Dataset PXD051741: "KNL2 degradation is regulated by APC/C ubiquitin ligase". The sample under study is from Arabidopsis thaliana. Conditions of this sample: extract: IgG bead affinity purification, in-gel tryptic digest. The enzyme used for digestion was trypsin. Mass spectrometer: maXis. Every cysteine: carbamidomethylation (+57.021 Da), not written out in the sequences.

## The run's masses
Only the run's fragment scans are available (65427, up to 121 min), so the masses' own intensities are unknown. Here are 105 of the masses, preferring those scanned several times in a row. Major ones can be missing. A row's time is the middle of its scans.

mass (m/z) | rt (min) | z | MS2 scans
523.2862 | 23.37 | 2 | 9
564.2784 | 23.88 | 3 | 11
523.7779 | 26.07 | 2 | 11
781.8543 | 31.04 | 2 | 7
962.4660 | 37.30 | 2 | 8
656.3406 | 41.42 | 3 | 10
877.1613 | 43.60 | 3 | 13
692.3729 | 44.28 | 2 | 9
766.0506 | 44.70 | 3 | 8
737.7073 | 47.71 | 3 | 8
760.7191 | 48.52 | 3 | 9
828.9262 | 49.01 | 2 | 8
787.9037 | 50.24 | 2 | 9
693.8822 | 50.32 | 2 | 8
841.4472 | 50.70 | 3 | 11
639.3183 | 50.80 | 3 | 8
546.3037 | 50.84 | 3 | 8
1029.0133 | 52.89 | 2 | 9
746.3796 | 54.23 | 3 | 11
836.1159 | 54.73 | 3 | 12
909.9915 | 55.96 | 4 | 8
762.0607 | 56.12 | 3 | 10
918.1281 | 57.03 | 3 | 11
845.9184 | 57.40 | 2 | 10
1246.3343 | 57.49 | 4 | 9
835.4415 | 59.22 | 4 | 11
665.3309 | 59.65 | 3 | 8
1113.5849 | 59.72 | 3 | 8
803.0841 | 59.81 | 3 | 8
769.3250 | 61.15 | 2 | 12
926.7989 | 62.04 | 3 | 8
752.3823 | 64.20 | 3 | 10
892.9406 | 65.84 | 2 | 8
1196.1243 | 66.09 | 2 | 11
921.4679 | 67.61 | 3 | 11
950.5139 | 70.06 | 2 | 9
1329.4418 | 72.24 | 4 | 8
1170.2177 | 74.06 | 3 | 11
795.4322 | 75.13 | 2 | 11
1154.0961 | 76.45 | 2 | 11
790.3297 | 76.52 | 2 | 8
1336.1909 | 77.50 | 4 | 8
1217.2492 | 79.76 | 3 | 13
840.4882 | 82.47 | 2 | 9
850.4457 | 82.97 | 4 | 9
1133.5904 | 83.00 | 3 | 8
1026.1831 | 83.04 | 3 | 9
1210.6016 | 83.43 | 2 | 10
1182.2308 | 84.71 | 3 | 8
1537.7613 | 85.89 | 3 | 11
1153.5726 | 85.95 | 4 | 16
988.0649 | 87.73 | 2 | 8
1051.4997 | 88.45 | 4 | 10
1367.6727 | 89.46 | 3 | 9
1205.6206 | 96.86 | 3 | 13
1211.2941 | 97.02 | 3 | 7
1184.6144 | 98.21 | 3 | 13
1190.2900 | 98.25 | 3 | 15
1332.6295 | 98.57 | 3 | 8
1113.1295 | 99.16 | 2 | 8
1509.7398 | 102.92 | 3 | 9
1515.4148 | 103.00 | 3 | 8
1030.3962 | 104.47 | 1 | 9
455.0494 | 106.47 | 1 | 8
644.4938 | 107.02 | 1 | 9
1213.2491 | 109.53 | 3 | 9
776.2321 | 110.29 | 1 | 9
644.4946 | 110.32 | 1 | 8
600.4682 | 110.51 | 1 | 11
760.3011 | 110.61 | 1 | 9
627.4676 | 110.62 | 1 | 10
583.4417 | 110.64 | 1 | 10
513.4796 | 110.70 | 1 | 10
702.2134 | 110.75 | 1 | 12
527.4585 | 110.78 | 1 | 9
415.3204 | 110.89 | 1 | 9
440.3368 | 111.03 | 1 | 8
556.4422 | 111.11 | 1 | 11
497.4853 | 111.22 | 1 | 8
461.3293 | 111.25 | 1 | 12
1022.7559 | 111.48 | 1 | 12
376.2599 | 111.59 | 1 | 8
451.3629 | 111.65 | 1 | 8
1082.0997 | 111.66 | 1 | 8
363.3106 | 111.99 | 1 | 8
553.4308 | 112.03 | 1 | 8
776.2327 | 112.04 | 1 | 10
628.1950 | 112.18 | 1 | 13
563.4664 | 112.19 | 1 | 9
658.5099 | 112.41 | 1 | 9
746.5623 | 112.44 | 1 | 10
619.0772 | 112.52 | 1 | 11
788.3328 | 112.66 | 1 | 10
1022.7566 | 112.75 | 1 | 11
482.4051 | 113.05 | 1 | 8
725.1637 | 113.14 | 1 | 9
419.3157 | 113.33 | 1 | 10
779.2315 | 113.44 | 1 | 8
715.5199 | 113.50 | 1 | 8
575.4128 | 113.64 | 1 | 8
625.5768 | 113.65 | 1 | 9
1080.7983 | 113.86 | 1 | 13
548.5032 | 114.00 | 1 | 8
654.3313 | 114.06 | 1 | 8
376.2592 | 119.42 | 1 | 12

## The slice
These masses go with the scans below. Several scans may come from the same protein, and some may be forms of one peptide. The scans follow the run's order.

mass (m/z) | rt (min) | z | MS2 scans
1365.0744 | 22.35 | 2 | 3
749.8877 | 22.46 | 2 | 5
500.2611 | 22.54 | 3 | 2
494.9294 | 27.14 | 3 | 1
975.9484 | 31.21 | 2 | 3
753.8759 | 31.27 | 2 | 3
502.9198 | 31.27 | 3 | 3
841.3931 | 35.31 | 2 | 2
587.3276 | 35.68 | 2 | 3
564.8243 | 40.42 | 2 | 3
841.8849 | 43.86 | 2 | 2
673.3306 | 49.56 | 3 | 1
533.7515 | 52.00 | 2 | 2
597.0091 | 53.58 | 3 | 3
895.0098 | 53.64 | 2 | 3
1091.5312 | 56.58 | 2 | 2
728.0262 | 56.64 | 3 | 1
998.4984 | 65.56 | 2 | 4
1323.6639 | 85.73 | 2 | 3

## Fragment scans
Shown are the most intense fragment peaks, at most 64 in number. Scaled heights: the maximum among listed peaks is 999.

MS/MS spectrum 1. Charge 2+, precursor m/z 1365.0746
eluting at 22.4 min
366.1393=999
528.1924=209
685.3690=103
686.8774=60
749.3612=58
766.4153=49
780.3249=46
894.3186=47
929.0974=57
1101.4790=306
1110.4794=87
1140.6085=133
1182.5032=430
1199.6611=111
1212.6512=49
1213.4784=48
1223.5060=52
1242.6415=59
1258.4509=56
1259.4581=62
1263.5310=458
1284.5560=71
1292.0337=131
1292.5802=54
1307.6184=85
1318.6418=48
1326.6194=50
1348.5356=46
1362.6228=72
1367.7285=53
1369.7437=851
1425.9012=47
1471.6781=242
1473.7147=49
Proposed peptide: unassigned

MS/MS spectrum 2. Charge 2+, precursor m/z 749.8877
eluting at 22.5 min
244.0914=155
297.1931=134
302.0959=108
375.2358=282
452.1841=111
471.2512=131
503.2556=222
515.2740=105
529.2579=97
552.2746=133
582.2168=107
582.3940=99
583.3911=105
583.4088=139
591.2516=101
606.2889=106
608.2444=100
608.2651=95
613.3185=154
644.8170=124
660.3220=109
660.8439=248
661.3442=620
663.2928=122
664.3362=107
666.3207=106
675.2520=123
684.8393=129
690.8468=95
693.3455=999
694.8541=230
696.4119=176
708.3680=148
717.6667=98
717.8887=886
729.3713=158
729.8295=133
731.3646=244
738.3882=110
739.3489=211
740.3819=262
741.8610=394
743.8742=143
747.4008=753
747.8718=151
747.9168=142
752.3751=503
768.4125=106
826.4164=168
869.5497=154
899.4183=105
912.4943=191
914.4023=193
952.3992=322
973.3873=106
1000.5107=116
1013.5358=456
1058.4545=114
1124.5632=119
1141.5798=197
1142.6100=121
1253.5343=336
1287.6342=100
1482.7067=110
Proposed peptide: IPM(+15.99)QTSEHALTVR [secure, 99%]
From: Cleavage and polyadenylation specificity factor subunit 1 (CPSF160, Q9FGR0)
Labelled peaks: 375.2358 [y3] | 644.8170 [y11^2] | 661.3442 [y12-64^2] | 684.8393 [y12-17^2] | 693.3455 [y12^2] | 696.4119 [y6] | 717.8887 [p-64^2] | 912.4943 [y8] | 1013.5358 [y9] | 1124.5632 [y10-17] | 1141.5798 [y10]

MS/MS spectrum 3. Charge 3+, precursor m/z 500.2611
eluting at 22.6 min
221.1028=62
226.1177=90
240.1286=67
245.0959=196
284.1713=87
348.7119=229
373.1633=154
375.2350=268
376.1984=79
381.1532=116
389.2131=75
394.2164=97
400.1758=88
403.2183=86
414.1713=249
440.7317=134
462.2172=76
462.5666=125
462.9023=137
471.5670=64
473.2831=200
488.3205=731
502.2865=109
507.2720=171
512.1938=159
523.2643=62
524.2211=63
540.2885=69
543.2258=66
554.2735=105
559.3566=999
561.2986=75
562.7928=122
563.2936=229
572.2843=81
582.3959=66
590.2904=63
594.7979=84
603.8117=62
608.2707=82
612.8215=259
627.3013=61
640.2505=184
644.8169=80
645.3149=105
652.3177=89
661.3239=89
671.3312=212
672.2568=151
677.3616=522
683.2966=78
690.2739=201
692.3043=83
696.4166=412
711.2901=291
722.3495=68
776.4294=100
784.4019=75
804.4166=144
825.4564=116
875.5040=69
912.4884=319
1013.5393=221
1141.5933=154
Same neutral mass as scan 2, in a different charge state and at about the same time. The peaks in common include that scan's y3, y6, y8, y9, y10 and y11^2.
Proposed peptide: IPM(+15.99)QTSEHALTVR [secure, 99%]
From: Cleavage and polyadenylation specificity factor subunit 1 (CPSF160, Q9FGR0)
Labelled peaks: 348.7119 [y6^2] | 375.2350 [y3] | 462.5666 [y12^3] | 462.9023 [y12^3 M+1] | 488.3205 [y4] | 507.2720 [y9^2] | 559.3566 [y5] | 562.7928 [y10-17^2] | 612.8215 [y11-64^2] | 644.8169 [y11^2] | 645.3149 [y11^2 M+1] | 690.2739 [int(PM(+15.99)QTSE)] | 696.4166 [y6] | 825.4564 [y7] | 912.4884 [y8] | 1013.5393 [y9] | 1141.5933 [y10]

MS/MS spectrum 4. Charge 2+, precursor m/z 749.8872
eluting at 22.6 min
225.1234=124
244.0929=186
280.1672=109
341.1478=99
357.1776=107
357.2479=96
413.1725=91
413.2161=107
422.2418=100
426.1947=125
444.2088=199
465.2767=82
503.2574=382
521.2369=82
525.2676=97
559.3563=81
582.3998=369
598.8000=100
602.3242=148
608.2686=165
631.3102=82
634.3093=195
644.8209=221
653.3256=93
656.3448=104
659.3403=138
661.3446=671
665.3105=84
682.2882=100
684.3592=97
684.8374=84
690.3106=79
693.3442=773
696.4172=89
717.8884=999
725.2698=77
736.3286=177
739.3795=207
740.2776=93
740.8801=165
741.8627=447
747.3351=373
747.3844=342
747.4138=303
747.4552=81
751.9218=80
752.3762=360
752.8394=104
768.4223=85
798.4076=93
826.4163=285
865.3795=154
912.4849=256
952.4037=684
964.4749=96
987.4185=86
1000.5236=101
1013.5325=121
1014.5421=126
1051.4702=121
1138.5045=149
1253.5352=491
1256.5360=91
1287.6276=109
The same precursor as scan 2 and at about the same time. The peaks in common include scan 2's y6, y8, y9, y11^2 and y12^2.
Proposed peptide: IPM(+15.99)QTSEHALTVR [probable, 90%]
From: Cleavage and polyadenylation specificity factor subunit 1 (CPSF160, Q9FGR0)
Labelled peaks: 422.2418 [b4-64] | 559.3563 [y5] | 644.8209 [y11^2] | 661.3446 [y12-64^2] | 684.8374 [y12-17^2] | 693.3442 [y12^2] | 696.4172 [y6] | 717.8884 [p-64^2] | 740.8801 [p-18^2] | 912.4849 [y8] | 1013.5325 [y9] | 1014.5421 [y9 M+1]

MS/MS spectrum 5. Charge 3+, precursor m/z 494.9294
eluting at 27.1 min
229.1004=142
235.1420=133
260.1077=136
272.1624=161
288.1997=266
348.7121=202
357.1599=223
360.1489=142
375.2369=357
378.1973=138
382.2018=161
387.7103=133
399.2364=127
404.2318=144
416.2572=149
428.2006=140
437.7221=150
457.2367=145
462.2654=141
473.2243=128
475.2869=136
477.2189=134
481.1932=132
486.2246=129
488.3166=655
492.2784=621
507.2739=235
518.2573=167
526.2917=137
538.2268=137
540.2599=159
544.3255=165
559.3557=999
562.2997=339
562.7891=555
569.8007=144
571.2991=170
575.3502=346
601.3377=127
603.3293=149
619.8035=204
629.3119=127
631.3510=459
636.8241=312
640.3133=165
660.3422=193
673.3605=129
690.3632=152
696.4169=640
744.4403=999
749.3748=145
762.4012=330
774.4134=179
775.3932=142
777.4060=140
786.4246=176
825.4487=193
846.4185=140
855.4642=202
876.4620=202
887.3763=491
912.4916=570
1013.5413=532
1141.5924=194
Against scan 4, the neutral mass is about 15.99 Da lighter. The peaks in common include scan 4's y5, y6, y8 and y9. Shifted by that mass, divided by the ion's charge: scan 4's y11^2 to 636.8241.
Proposed peptide: IPMQTSEHALTVR [secure, 99%]
From: Cleavage and polyadenylation specificity factor subunit 1 (CPSF160, Q9FGR0)
Labelled peaks: 348.7121 [y6^2] | 357.1599 [int(PMQ)] | 375.2369 [y3] | 404.2318 [y7-18^2] | 457.2367 [y12^3] | 488.3166 [y4] | 507.2739 [y9^2] | 559.3557 [y5] | 562.2997 [y10-18^2] | 562.7891 [y10-17^2] | 571.2991 [b5] | 636.8241 [y11^2] | 640.3133 [b6-18] | 696.4169 [y6] | 912.4916 [y8] | 1013.5413 [y9] | 1141.5924 [y10]

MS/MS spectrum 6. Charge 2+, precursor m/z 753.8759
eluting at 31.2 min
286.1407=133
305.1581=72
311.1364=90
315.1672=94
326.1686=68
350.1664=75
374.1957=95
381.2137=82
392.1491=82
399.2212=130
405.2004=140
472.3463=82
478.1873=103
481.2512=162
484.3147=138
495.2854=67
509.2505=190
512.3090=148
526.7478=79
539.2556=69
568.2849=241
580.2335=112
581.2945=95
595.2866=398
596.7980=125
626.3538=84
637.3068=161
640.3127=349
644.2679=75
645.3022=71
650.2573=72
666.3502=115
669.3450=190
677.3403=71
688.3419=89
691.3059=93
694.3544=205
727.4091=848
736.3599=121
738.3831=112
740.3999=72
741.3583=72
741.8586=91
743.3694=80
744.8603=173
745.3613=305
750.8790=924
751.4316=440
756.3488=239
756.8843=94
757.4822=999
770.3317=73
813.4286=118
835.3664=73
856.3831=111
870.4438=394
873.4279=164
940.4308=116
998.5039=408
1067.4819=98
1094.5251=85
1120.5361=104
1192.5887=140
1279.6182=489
Proposed peptide: NISGHQGFFLSGSR [secure, 99%]
From: Cleavage and polyadenylation specificity factor subunit 1 (CPSF160, Q9FGR0)
Labelled peaks: 315.1672 [b3] | 481.2512 [a5] | 509.2505 [b5] | 568.2849 [y10^2] | 596.7980 [y11^2] | 637.3068 [b6] | 640.3127 [y12^2] | 666.3502 [y6] | 688.3419 [y13-17^2] | 745.3613 [p-17^2] | 813.4286 [y7] | 870.4438 [y8] | 998.5039 [y9] | 1192.5887 [y11] | 1279.6182 [y12]

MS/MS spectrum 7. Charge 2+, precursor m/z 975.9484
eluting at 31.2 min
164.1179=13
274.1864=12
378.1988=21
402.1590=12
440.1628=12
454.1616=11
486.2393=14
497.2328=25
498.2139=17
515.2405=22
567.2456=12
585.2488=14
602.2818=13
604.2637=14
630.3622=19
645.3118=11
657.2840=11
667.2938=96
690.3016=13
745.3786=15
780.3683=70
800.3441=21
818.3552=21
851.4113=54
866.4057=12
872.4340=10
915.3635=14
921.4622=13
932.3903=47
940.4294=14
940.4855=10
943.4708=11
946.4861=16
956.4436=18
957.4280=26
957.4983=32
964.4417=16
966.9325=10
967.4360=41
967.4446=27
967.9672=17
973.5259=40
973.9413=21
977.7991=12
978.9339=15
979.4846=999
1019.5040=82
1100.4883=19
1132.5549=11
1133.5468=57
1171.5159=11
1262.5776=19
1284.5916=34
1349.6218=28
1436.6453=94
Proposed peptide: AENSLSSENPAALN(+0.98)SSGSSK [probable, 95%]
From: Cleavage and polyadenylation specificity factor subunit 1 (CPSF160, Q9FGR0)
Labelled peaks: 378.1988 [y4] | 402.1590 [b4] | 497.2328 [b5-18] | 498.2139 [b5-17] | 515.2405 [b5] | 585.2488 [b6-17] | 602.2818 [b6] | 667.2938 [y7] | 780.3683 [y8] | 800.3441 [b8-18] | 818.3552 [b8] | 851.4113 [y9] | 915.3635 [b9-17] | 932.3903 [b9] | 940.4294 [y19^2] | 966.9325 [p-18^2] | 967.4360 [p-17^2] | 1019.5040 [y11] | 1100.4883 [b11] | 1133.5468 [y12] | 1171.5159 [b12] | 1262.5776 [y13] | 1284.5916 [b13] | 1349.6218 [y14] | 1436.6453 [y15]

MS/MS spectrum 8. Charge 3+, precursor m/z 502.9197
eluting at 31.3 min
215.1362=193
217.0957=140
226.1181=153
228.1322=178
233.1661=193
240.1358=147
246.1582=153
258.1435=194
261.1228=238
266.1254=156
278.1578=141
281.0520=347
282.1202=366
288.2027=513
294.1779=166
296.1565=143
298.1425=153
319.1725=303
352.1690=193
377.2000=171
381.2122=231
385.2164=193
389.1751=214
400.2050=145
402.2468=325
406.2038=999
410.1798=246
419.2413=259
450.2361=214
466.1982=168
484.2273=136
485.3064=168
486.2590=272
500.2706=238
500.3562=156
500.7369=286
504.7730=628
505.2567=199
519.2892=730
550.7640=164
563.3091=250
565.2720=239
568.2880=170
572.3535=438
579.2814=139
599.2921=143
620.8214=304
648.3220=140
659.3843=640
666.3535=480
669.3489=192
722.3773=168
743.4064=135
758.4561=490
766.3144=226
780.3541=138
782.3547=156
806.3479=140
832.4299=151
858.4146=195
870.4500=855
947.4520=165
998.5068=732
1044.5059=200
Same neutral mass as scan 6, in a different charge state and at about the same time. Recurring here: scan 6's y6, y8, y9 and y10^2.
Proposed peptide: NISGHQGFFLSGSR [secure, 99%]
From: Cleavage and polyadenylation specificity factor subunit 1 (CPSF160, Q9FGR0)
Labelled peaks: 228.1322 [b2] | 240.1358 [int(ISG-18)] | 258.1435 [int(ISG)] | 282.1202 [int(SGH)] | 298.1425 [b3-17] | 319.1725 [y3] | 389.1751 [y4-17] | 406.2038 [y4] | 410.1798 [int(SGHQ)] | 519.2892 [y5] | 568.2880 [y10^2] | 666.3535 [y6] | 870.4500 [y8] | 998.5068 [y9]

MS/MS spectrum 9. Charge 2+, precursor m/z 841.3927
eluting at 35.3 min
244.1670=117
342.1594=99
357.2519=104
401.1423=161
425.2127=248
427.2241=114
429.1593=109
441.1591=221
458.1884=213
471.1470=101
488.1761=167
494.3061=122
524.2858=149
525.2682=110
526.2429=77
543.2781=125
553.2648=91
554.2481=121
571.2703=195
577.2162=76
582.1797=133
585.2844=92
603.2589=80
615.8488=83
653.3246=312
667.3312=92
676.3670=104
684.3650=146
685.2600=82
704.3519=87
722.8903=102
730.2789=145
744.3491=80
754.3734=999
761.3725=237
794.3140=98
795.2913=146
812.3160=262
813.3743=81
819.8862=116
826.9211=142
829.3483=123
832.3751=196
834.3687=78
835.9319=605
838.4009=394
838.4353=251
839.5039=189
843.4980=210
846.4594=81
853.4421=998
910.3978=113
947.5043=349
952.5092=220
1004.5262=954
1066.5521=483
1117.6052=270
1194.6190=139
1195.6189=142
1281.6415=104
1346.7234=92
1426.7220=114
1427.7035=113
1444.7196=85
Proposed peptide: NGDNSQNVVTEVYSR [secure, 99%]
From: Cleavage and polyadenylation specificity factor subunit 1 (CPSF160, Q9FGR0)
Labelled peaks: 401.1423 [b4] | 425.2127 [y3] | 427.2241 [y7^2] | 471.1470 [b5-17] | 488.1761 [b5] | 524.2858 [y4] | 525.2682 [y9-17^2] | 653.3246 [y5] | 730.2789 [b7] | 754.3734 [y6] | 812.3160 [b8-17] | 829.3483 [b8] | 853.4421 [y7] | 910.3978 [b9-18] | 952.5092 [y8] | 1066.5521 [y9] | 1194.6190 [y10] | 1195.6189 [y10 M+1] | 1281.6415 [y11]

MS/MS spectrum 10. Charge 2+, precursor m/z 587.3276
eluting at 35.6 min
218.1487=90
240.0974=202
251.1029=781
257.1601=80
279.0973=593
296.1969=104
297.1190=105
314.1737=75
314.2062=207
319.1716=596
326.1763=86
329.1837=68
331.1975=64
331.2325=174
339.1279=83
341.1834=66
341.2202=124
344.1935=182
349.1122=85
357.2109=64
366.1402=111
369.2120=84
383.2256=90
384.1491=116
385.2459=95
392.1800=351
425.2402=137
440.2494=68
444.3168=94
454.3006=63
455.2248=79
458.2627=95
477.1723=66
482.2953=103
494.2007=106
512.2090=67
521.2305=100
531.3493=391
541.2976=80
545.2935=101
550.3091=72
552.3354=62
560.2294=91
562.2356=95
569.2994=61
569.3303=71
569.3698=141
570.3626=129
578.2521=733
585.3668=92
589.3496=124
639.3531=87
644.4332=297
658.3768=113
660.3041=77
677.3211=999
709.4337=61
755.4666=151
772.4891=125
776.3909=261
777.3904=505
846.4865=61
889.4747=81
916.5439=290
Proposed peptide: EQGSQLSLLAK [secure, 99%]
From: Cleavage and polyadenylation specificity factor subunit 1 (CPSF160, Q9FGR0)
Labelled peaks: 218.1487 [y2] | 240.0974 [b2-18] | 297.1190 [b3-18] | 314.2062 [y3-17] | 329.1837 [int(SQL)] | 331.2325 [y3] | 384.1491 [b4-18] | 385.2459 [int(SLLA)] | 444.3168 [y4] | 512.2090 [b5-18] | 531.3493 [y5] | 644.4332 [y6] | 755.4666 [y7-17] | 772.4891 [y7] | 916.5439 [y9]

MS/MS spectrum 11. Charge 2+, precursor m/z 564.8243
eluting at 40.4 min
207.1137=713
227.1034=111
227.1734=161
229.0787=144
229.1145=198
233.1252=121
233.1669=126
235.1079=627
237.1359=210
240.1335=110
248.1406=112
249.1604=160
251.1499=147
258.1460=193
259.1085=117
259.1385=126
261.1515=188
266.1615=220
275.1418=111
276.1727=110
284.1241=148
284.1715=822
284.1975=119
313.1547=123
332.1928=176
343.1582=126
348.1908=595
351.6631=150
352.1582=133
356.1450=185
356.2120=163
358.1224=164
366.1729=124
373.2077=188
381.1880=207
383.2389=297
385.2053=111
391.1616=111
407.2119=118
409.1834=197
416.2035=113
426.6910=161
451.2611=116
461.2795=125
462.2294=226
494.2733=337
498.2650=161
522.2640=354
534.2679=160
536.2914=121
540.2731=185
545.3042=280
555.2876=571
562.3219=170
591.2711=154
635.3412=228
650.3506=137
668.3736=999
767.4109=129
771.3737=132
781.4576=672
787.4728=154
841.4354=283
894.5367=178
Proposed peptide: SFILLGDVHK [secure, 99%]
From: Cleavage and polyadenylation specificity factor subunit 1 (CPSF160, Q9FGR0)
Labelled peaks: 207.1137 [a2] | 227.1734 [int(IL)] | 235.1079 [b2] | 237.1359 [int(VH)] | 266.1615 [y2-18] | 284.1715 [y2] | 284.1975 [int(LLG)] | 348.1908 [b3] | 352.1582 [int(DVH)] | 383.2389 [y3] | 385.2053 [int(LGDV)] | 409.1834 [int(GDVH)] | 461.2795 [b4] | 498.2650 [y4] | 555.2876 [y5] | 668.3736 [y6] | 781.4576 [y7] | 894.5367 [y8]

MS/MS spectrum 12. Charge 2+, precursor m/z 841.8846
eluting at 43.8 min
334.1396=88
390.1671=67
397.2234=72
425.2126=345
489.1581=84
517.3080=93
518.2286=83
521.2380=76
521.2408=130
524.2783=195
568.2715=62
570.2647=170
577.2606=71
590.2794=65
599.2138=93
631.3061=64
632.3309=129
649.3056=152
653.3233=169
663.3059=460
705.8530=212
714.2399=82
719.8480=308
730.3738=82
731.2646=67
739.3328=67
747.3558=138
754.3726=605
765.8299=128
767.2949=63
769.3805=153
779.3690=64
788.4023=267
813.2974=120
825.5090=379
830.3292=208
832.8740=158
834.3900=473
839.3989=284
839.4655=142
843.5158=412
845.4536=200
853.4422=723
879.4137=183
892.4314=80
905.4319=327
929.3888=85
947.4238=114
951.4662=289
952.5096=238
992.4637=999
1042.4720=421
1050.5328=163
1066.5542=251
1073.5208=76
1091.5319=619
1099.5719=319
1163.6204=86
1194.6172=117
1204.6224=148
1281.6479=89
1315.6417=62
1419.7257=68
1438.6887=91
Compared with scan 9, the neutral mass is about 0.98 Da heavier. Shared peaks include scan 9's y4, y5, y6, y7, y8, y9, y10 and y11. Moved by the same mass: scan 9's b5 to 489.1581, b7 to 731.2646, b8 to 830.3292.
Proposed peptide: N(+0.98)GDNSQNVVTEVYSR [favoured, 80%]; NGDN(+0.98)SQNVVTEVYSR [outside chance, 15%]
These differ only in where the modification sits.
From: Cleavage and polyadenylation specificity factor subunit 1 (CPSF160, Q9FGR0)
Labelled peaks under the best match: 425.2126 [y3] | 489.1581 [b5] | 524.2783 [y4] | 599.2138 [b6-18] | 632.3309 [y11-18^2] | 653.3233 [y5] | 714.2399 [b7-17] | 731.2646 [b7] | 747.3558 [y13-17^2] | 754.3726 [y6] | 813.2974 [b8-17] | 830.3292 [b8] | 832.8740 [p-18^2] | 853.4422 [y7] | 929.3888 [b9] | 952.5096 [y8] | 1066.5542 [y9] | 1194.6172 [y10] | 1281.6479 [y11]

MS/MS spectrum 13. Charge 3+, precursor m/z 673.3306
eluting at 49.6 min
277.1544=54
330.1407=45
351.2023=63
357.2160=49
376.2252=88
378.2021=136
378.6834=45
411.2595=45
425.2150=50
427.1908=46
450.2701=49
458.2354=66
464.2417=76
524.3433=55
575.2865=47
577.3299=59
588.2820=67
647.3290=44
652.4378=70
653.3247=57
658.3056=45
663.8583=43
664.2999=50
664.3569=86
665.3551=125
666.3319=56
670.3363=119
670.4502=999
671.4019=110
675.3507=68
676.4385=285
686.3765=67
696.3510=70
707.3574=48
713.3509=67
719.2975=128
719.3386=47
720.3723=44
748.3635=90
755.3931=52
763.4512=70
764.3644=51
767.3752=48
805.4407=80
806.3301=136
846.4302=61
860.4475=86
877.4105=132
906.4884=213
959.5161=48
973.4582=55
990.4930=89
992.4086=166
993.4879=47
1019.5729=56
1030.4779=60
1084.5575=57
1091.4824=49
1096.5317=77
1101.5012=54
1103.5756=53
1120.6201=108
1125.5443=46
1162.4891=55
Proposed peptide: none found

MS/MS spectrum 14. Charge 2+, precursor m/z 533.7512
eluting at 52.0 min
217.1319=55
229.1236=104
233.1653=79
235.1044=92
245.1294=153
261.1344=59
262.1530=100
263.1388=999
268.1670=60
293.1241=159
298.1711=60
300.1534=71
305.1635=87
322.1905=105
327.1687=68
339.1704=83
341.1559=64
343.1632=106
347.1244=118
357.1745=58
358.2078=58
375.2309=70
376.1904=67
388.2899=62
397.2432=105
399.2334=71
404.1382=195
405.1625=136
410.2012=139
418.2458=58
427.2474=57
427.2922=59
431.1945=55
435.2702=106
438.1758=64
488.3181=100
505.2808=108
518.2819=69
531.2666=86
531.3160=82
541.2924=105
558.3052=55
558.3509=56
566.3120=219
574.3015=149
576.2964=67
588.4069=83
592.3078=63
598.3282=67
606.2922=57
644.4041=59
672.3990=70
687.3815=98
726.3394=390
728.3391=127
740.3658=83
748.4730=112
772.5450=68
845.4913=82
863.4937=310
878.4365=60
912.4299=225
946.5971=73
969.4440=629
Proposed peptide: PGWCMLFR [secure, 99%]
From: Cleavage and polyadenylation specificity factor subunit 1 (CPSF160, Q9FGR0)
Labelled peaks: 305.1635 [y2-17] | 322.1905 [y2] | 341.1559 [b3] | 404.1382 [int(GWC)] | 405.1625 [int(CML)] | 418.2458 [y3-17] | 435.2702 [y3] | 566.3120 [y4] | 726.3394 [y5] | 912.4299 [y6] | 969.4440 [y7]

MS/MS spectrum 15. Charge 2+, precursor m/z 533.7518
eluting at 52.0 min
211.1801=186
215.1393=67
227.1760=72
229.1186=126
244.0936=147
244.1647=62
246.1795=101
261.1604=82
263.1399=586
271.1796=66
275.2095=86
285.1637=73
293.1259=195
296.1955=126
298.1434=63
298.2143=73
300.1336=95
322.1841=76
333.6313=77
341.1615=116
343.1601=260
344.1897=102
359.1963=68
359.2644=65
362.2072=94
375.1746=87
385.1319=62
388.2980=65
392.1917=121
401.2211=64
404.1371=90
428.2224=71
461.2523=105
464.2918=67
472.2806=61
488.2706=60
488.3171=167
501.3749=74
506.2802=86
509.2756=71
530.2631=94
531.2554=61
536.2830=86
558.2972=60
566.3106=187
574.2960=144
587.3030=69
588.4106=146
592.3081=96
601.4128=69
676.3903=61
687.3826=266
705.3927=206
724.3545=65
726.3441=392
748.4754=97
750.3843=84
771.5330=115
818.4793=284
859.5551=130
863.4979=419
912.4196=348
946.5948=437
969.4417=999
The same precursor as scan 14 and at about the same time. Recurring here: that scan's b3, y2, y4, y5, y6 and y7.
Proposed peptide: PGWCMLFR [secure, 99%]
From: Cleavage and polyadenylation specificity factor subunit 1 (CPSF160, Q9FGR0)
Labelled peaks: 322.1841 [y2] | 341.1615 [b3] | 404.1371 [int(GWC)] | 566.3106 [y4] | 726.3441 [y5] | 912.4196 [y6] | 969.4417 [y7]

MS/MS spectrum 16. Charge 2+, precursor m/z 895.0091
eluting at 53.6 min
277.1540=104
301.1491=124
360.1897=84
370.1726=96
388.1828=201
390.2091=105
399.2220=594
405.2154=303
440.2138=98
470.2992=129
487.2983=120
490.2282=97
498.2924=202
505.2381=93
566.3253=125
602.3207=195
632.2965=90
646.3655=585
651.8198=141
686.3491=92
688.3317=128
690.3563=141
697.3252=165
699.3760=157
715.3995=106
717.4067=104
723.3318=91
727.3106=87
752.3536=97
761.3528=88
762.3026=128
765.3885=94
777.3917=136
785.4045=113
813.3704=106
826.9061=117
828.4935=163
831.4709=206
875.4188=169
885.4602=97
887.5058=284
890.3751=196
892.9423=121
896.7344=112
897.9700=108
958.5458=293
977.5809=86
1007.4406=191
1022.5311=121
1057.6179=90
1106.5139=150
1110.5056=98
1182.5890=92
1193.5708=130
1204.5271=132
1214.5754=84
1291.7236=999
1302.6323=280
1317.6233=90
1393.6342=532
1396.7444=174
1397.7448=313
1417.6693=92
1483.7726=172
Proposed peptide: LVDAVPHVAGLNPLAFR [probable, 90%]
From: Cleavage and polyadenylation specificity factor subunit 1 (CPSF160, Q9FGR0)
Labelled peaks: 399.2220 [b4] | 470.2992 [a5] | 498.2924 [b5] | 646.3655 [y12^2] | 717.4067 [y6] | 831.4709 [b8] | 887.5058 [y8] | 958.5458 [y9] | 1057.6179 [y10] | 1291.7236 [y12]

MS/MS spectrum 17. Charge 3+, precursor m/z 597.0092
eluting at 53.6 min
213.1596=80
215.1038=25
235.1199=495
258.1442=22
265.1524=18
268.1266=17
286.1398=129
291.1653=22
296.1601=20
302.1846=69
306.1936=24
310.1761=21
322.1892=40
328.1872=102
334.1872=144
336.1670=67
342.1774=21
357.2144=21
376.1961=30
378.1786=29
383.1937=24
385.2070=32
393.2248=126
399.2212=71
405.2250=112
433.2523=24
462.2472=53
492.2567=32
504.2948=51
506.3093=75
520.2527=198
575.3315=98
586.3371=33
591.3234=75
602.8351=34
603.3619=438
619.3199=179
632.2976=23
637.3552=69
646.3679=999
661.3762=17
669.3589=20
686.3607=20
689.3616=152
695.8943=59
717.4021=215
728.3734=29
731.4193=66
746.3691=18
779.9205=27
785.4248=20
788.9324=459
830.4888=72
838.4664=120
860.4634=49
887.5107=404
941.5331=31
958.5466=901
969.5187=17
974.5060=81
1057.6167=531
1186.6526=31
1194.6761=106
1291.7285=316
The same neutral mass as scan 16, in a different charge state and at about the same time. Shared peaks include scan 16's b4, y6, y8, y9, y10, y12 and y12^2.
Proposed peptide: LVDAVPHVAGLNPLAFR [secure, 99%]
From: Cleavage and polyadenylation specificity factor subunit 1 (CPSF160, Q9FGR0)
Labelled peaks: 213.1596 [b2] | 215.1038 [int(VD)] | 235.1199 [int(PH)] | 286.1398 [int(VDA)] | 302.1846 [y5^2] | 310.1761 [b3-18] | 322.1892 [y2] | 328.1872 [b3] | 334.1872 [int(VPH)] | 376.1961 [y3-17] | 383.1937 [int(DAVP)] | 385.2070 [int(VDAV)] | 393.2248 [y3] | 399.2212 [b4] | 405.2250 [int(AVPH)] | 462.2472 [int(PHVAG)] | 506.3093 [y4] | 575.3315 [int(PHVAGL)] | 586.3371 [y5-17] | 603.3619 [y5] | 646.3679 [y12^2] | 717.4021 [y6] | 731.4193 [y14^2] | 788.9324 [y15^2] | 830.4888 [y7] | 838.4664 [y16^2] | 887.5107 [y8] | 958.5466 [y9] | 1057.6167 [y10] | 1186.6526 [b12] | 1194.6761 [y11] | 1291.7285 [y12]

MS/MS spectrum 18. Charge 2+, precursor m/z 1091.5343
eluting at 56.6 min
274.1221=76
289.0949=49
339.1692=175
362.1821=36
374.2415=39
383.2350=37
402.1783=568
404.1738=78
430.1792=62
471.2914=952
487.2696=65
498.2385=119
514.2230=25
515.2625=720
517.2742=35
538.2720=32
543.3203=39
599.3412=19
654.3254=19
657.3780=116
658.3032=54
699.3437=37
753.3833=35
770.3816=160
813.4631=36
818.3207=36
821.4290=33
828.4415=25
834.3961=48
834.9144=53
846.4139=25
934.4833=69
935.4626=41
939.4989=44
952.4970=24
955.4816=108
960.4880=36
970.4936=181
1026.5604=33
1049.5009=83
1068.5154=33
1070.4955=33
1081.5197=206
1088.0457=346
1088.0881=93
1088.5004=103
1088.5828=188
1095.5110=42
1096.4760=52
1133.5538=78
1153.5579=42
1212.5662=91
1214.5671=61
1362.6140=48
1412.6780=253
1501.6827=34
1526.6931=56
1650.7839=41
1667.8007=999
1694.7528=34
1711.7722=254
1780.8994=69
Proposed peptide: ICQLPSASIYDNYWPVQK [secure, 99%]
From: Cleavage and polyadenylation specificity factor subunit 1 (CPSF160, Q9FGR0)
Labelled peaks: 274.1221 [b2] | 289.0949 [int(CQ)] | 374.2415 [y3] | 402.1783 [b3] | 471.2914 [y4] | 487.2696 [a4] | 498.2385 [b4-17] | 515.2625 [b4] | 654.3254 [y10-18^2] | 657.3780 [y5] | 699.3437 [b6] | 770.3816 [b7] | 834.3961 [y14^2] | 934.4833 [y7] | 952.4970 [b9-18] | 970.4936 [b9] | 1049.5009 [y8] | 1133.5538 [b10] | 1212.5662 [y9] | 1362.6140 [b12] | 1412.6780 [y11] | 1650.7839 [y14-17] | 1667.8007 [y14] | 1694.7528 [b14-17] | 1711.7722 [b14] | 1780.8994 [y15]

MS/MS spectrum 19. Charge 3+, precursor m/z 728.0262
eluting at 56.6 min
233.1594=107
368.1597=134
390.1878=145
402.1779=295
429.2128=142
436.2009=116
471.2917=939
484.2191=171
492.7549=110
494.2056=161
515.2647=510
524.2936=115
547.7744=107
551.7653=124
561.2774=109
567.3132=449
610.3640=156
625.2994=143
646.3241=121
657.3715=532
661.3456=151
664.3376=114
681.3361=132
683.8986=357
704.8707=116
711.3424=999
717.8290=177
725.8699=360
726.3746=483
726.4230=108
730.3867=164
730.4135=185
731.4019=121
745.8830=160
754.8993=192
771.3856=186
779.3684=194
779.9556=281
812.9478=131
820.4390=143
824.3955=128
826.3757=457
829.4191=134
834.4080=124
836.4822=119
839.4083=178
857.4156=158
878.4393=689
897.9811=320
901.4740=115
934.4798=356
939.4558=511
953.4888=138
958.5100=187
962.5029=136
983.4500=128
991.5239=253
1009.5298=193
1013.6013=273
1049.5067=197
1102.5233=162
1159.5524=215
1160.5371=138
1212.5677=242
The same neutral mass as scan 18, at another charge and at about the same time. Recurring here: scan 18's b3, b4, y4, y5, y7, y8, y9 and y14^2.
Proposed peptide: ICQLPSASIYDNYWPVQK [secure, 99%]
From: Cleavage and polyadenylation specificity factor subunit 1 (CPSF160, Q9FGR0)
Labelled peaks: 402.1779 [b3] | 471.2917 [y4] | 515.2647 [b4] | 657.3715 [y5] | 681.3361 [b6-18] | 820.4390 [y6] | 829.4191 [a8] | 834.4080 [y14^2] | 839.4083 [b8-18] | 857.4156 [b8] | 934.4798 [y7] | 1049.5067 [y8] | 1212.5677 [y9]

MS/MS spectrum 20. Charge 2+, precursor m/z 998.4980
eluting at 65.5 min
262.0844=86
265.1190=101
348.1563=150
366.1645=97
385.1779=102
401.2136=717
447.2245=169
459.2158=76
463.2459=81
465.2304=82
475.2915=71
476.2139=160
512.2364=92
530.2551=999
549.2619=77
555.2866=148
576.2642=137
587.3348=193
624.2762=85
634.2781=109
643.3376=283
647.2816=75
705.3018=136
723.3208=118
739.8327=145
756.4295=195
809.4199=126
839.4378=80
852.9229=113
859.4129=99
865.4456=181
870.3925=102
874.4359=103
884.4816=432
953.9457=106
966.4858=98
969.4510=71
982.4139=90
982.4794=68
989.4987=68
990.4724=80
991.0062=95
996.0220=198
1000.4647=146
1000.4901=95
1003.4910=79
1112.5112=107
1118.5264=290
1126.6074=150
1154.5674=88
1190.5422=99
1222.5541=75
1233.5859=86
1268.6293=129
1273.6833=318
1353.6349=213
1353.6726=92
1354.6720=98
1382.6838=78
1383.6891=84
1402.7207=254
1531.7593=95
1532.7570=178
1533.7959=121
Proposed peptide: TYTVEEFEIQILEPER [secure, 99%]
From: Cleavage and polyadenylation specificity factor subunit 1 (CPSF160, Q9FGR0)
Labelled peaks: 265.1190 [b2] | 348.1563 [b3-18] | 366.1645 [b3] | 401.2136 [y3] | 447.2245 [b4-18] | 465.2304 [b4] | 512.2364 [y4-18] | 530.2551 [y4] | 555.2866 [y9-17^2] | 576.2642 [b5-18] | 643.3376 [y5] | 705.3018 [b6-18] | 723.3208 [b6] | 756.4295 [y6] | 870.3925 [b7] | 884.4816 [y7] | 989.4987 [p-18^2] | 1112.5112 [b9] | 1126.6074 [y9] | 1222.5541 [b10-18] | 1273.6833 [y10] | 1353.6726 [b11] | 1354.6720 [b11 M+1] | 1402.7207 [y11] | 1531.7593 [y12]

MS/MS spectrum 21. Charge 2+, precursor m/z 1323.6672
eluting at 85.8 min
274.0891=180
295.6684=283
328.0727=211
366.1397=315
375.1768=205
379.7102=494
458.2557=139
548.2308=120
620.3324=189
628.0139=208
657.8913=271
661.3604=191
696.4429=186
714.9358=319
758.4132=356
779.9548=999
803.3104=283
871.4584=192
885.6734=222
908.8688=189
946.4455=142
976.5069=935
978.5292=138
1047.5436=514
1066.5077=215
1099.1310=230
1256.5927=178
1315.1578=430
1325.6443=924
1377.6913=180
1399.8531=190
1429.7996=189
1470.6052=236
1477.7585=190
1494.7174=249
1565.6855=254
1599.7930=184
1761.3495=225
Proposed peptide: FALLFGTLDGSFGCIAPLDEVTFR [uncertain, 60%]
From: Cleavage and polyadenylation specificity factor subunit 1 (CPSF160, Q9FGR0), if the peptide is right
Labelled peaks: 976.5069 [y8] | 978.5292 [b9] | 1047.5436 [y9] | 1315.1578 [p-17^2] | 1377.6913 [y12] | 1599.7930 [b15]

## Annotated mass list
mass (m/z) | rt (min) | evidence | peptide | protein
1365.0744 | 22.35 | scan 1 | not assigned | -
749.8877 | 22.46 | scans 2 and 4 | IPM(+15.99)QTSEHALTVR | CPSF160
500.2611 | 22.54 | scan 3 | IPM(+15.99)QTSEHALTVR | CPSF160
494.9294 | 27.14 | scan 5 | IPMQTSEHALTVR | CPSF160
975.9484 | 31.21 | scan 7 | AENSLSSENPAALN(+0.98)SSGSSK | CPSF160
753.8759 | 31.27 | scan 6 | NISGHQGFFLSGSR | CPSF160
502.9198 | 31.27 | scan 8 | NISGHQGFFLSGSR | CPSF160
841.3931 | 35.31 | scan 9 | NGDNSQNVVTEVYSR | CPSF160
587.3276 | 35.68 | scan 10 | EQGSQLSLLAK | CPSF160
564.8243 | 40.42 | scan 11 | SFILLGDVHK | CPSF160
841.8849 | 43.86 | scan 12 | N(+0.98)GDNSQNVVTEVYSR (site uncertain) | CPSF160
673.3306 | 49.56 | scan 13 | not assigned | -
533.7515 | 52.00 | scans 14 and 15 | PGWCMLFR | CPSF160
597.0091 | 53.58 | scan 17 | LVDAVPHVAGLNPLAFR | CPSF160
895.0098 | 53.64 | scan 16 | LVDAVPHVAGLNPLAFR | CPSF160
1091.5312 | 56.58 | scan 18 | ICQLPSASIYDNYWPVQK | CPSF160
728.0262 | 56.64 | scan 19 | ICQLPSASIYDNYWPVQK | CPSF160
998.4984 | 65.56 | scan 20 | TYTVEEFEIQILEPER | CPSF160
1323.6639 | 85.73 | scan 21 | FALLFGTLDGSFGCIAPLDEVTFR (uncertain) | CPSF160, if the peptide is right

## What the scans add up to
- Scans 2, 3, 4, 5, 6, 7, 8, 9, 10, 11, 12, 14, 15, 16, 17, 18, 19 and 20: 10 peptides of Cleavage and polyadenylation specificity factor subunit 1 (CPSF160, Q9FGR0). These scans cover residues 887-906, 939-960, 1000-1017, 1077-1092, 1103-1115, 1157-1171, 1226-1235, 1244-1254 and 1365-1381 of its 1442 residues. Scan 21 may belong here too.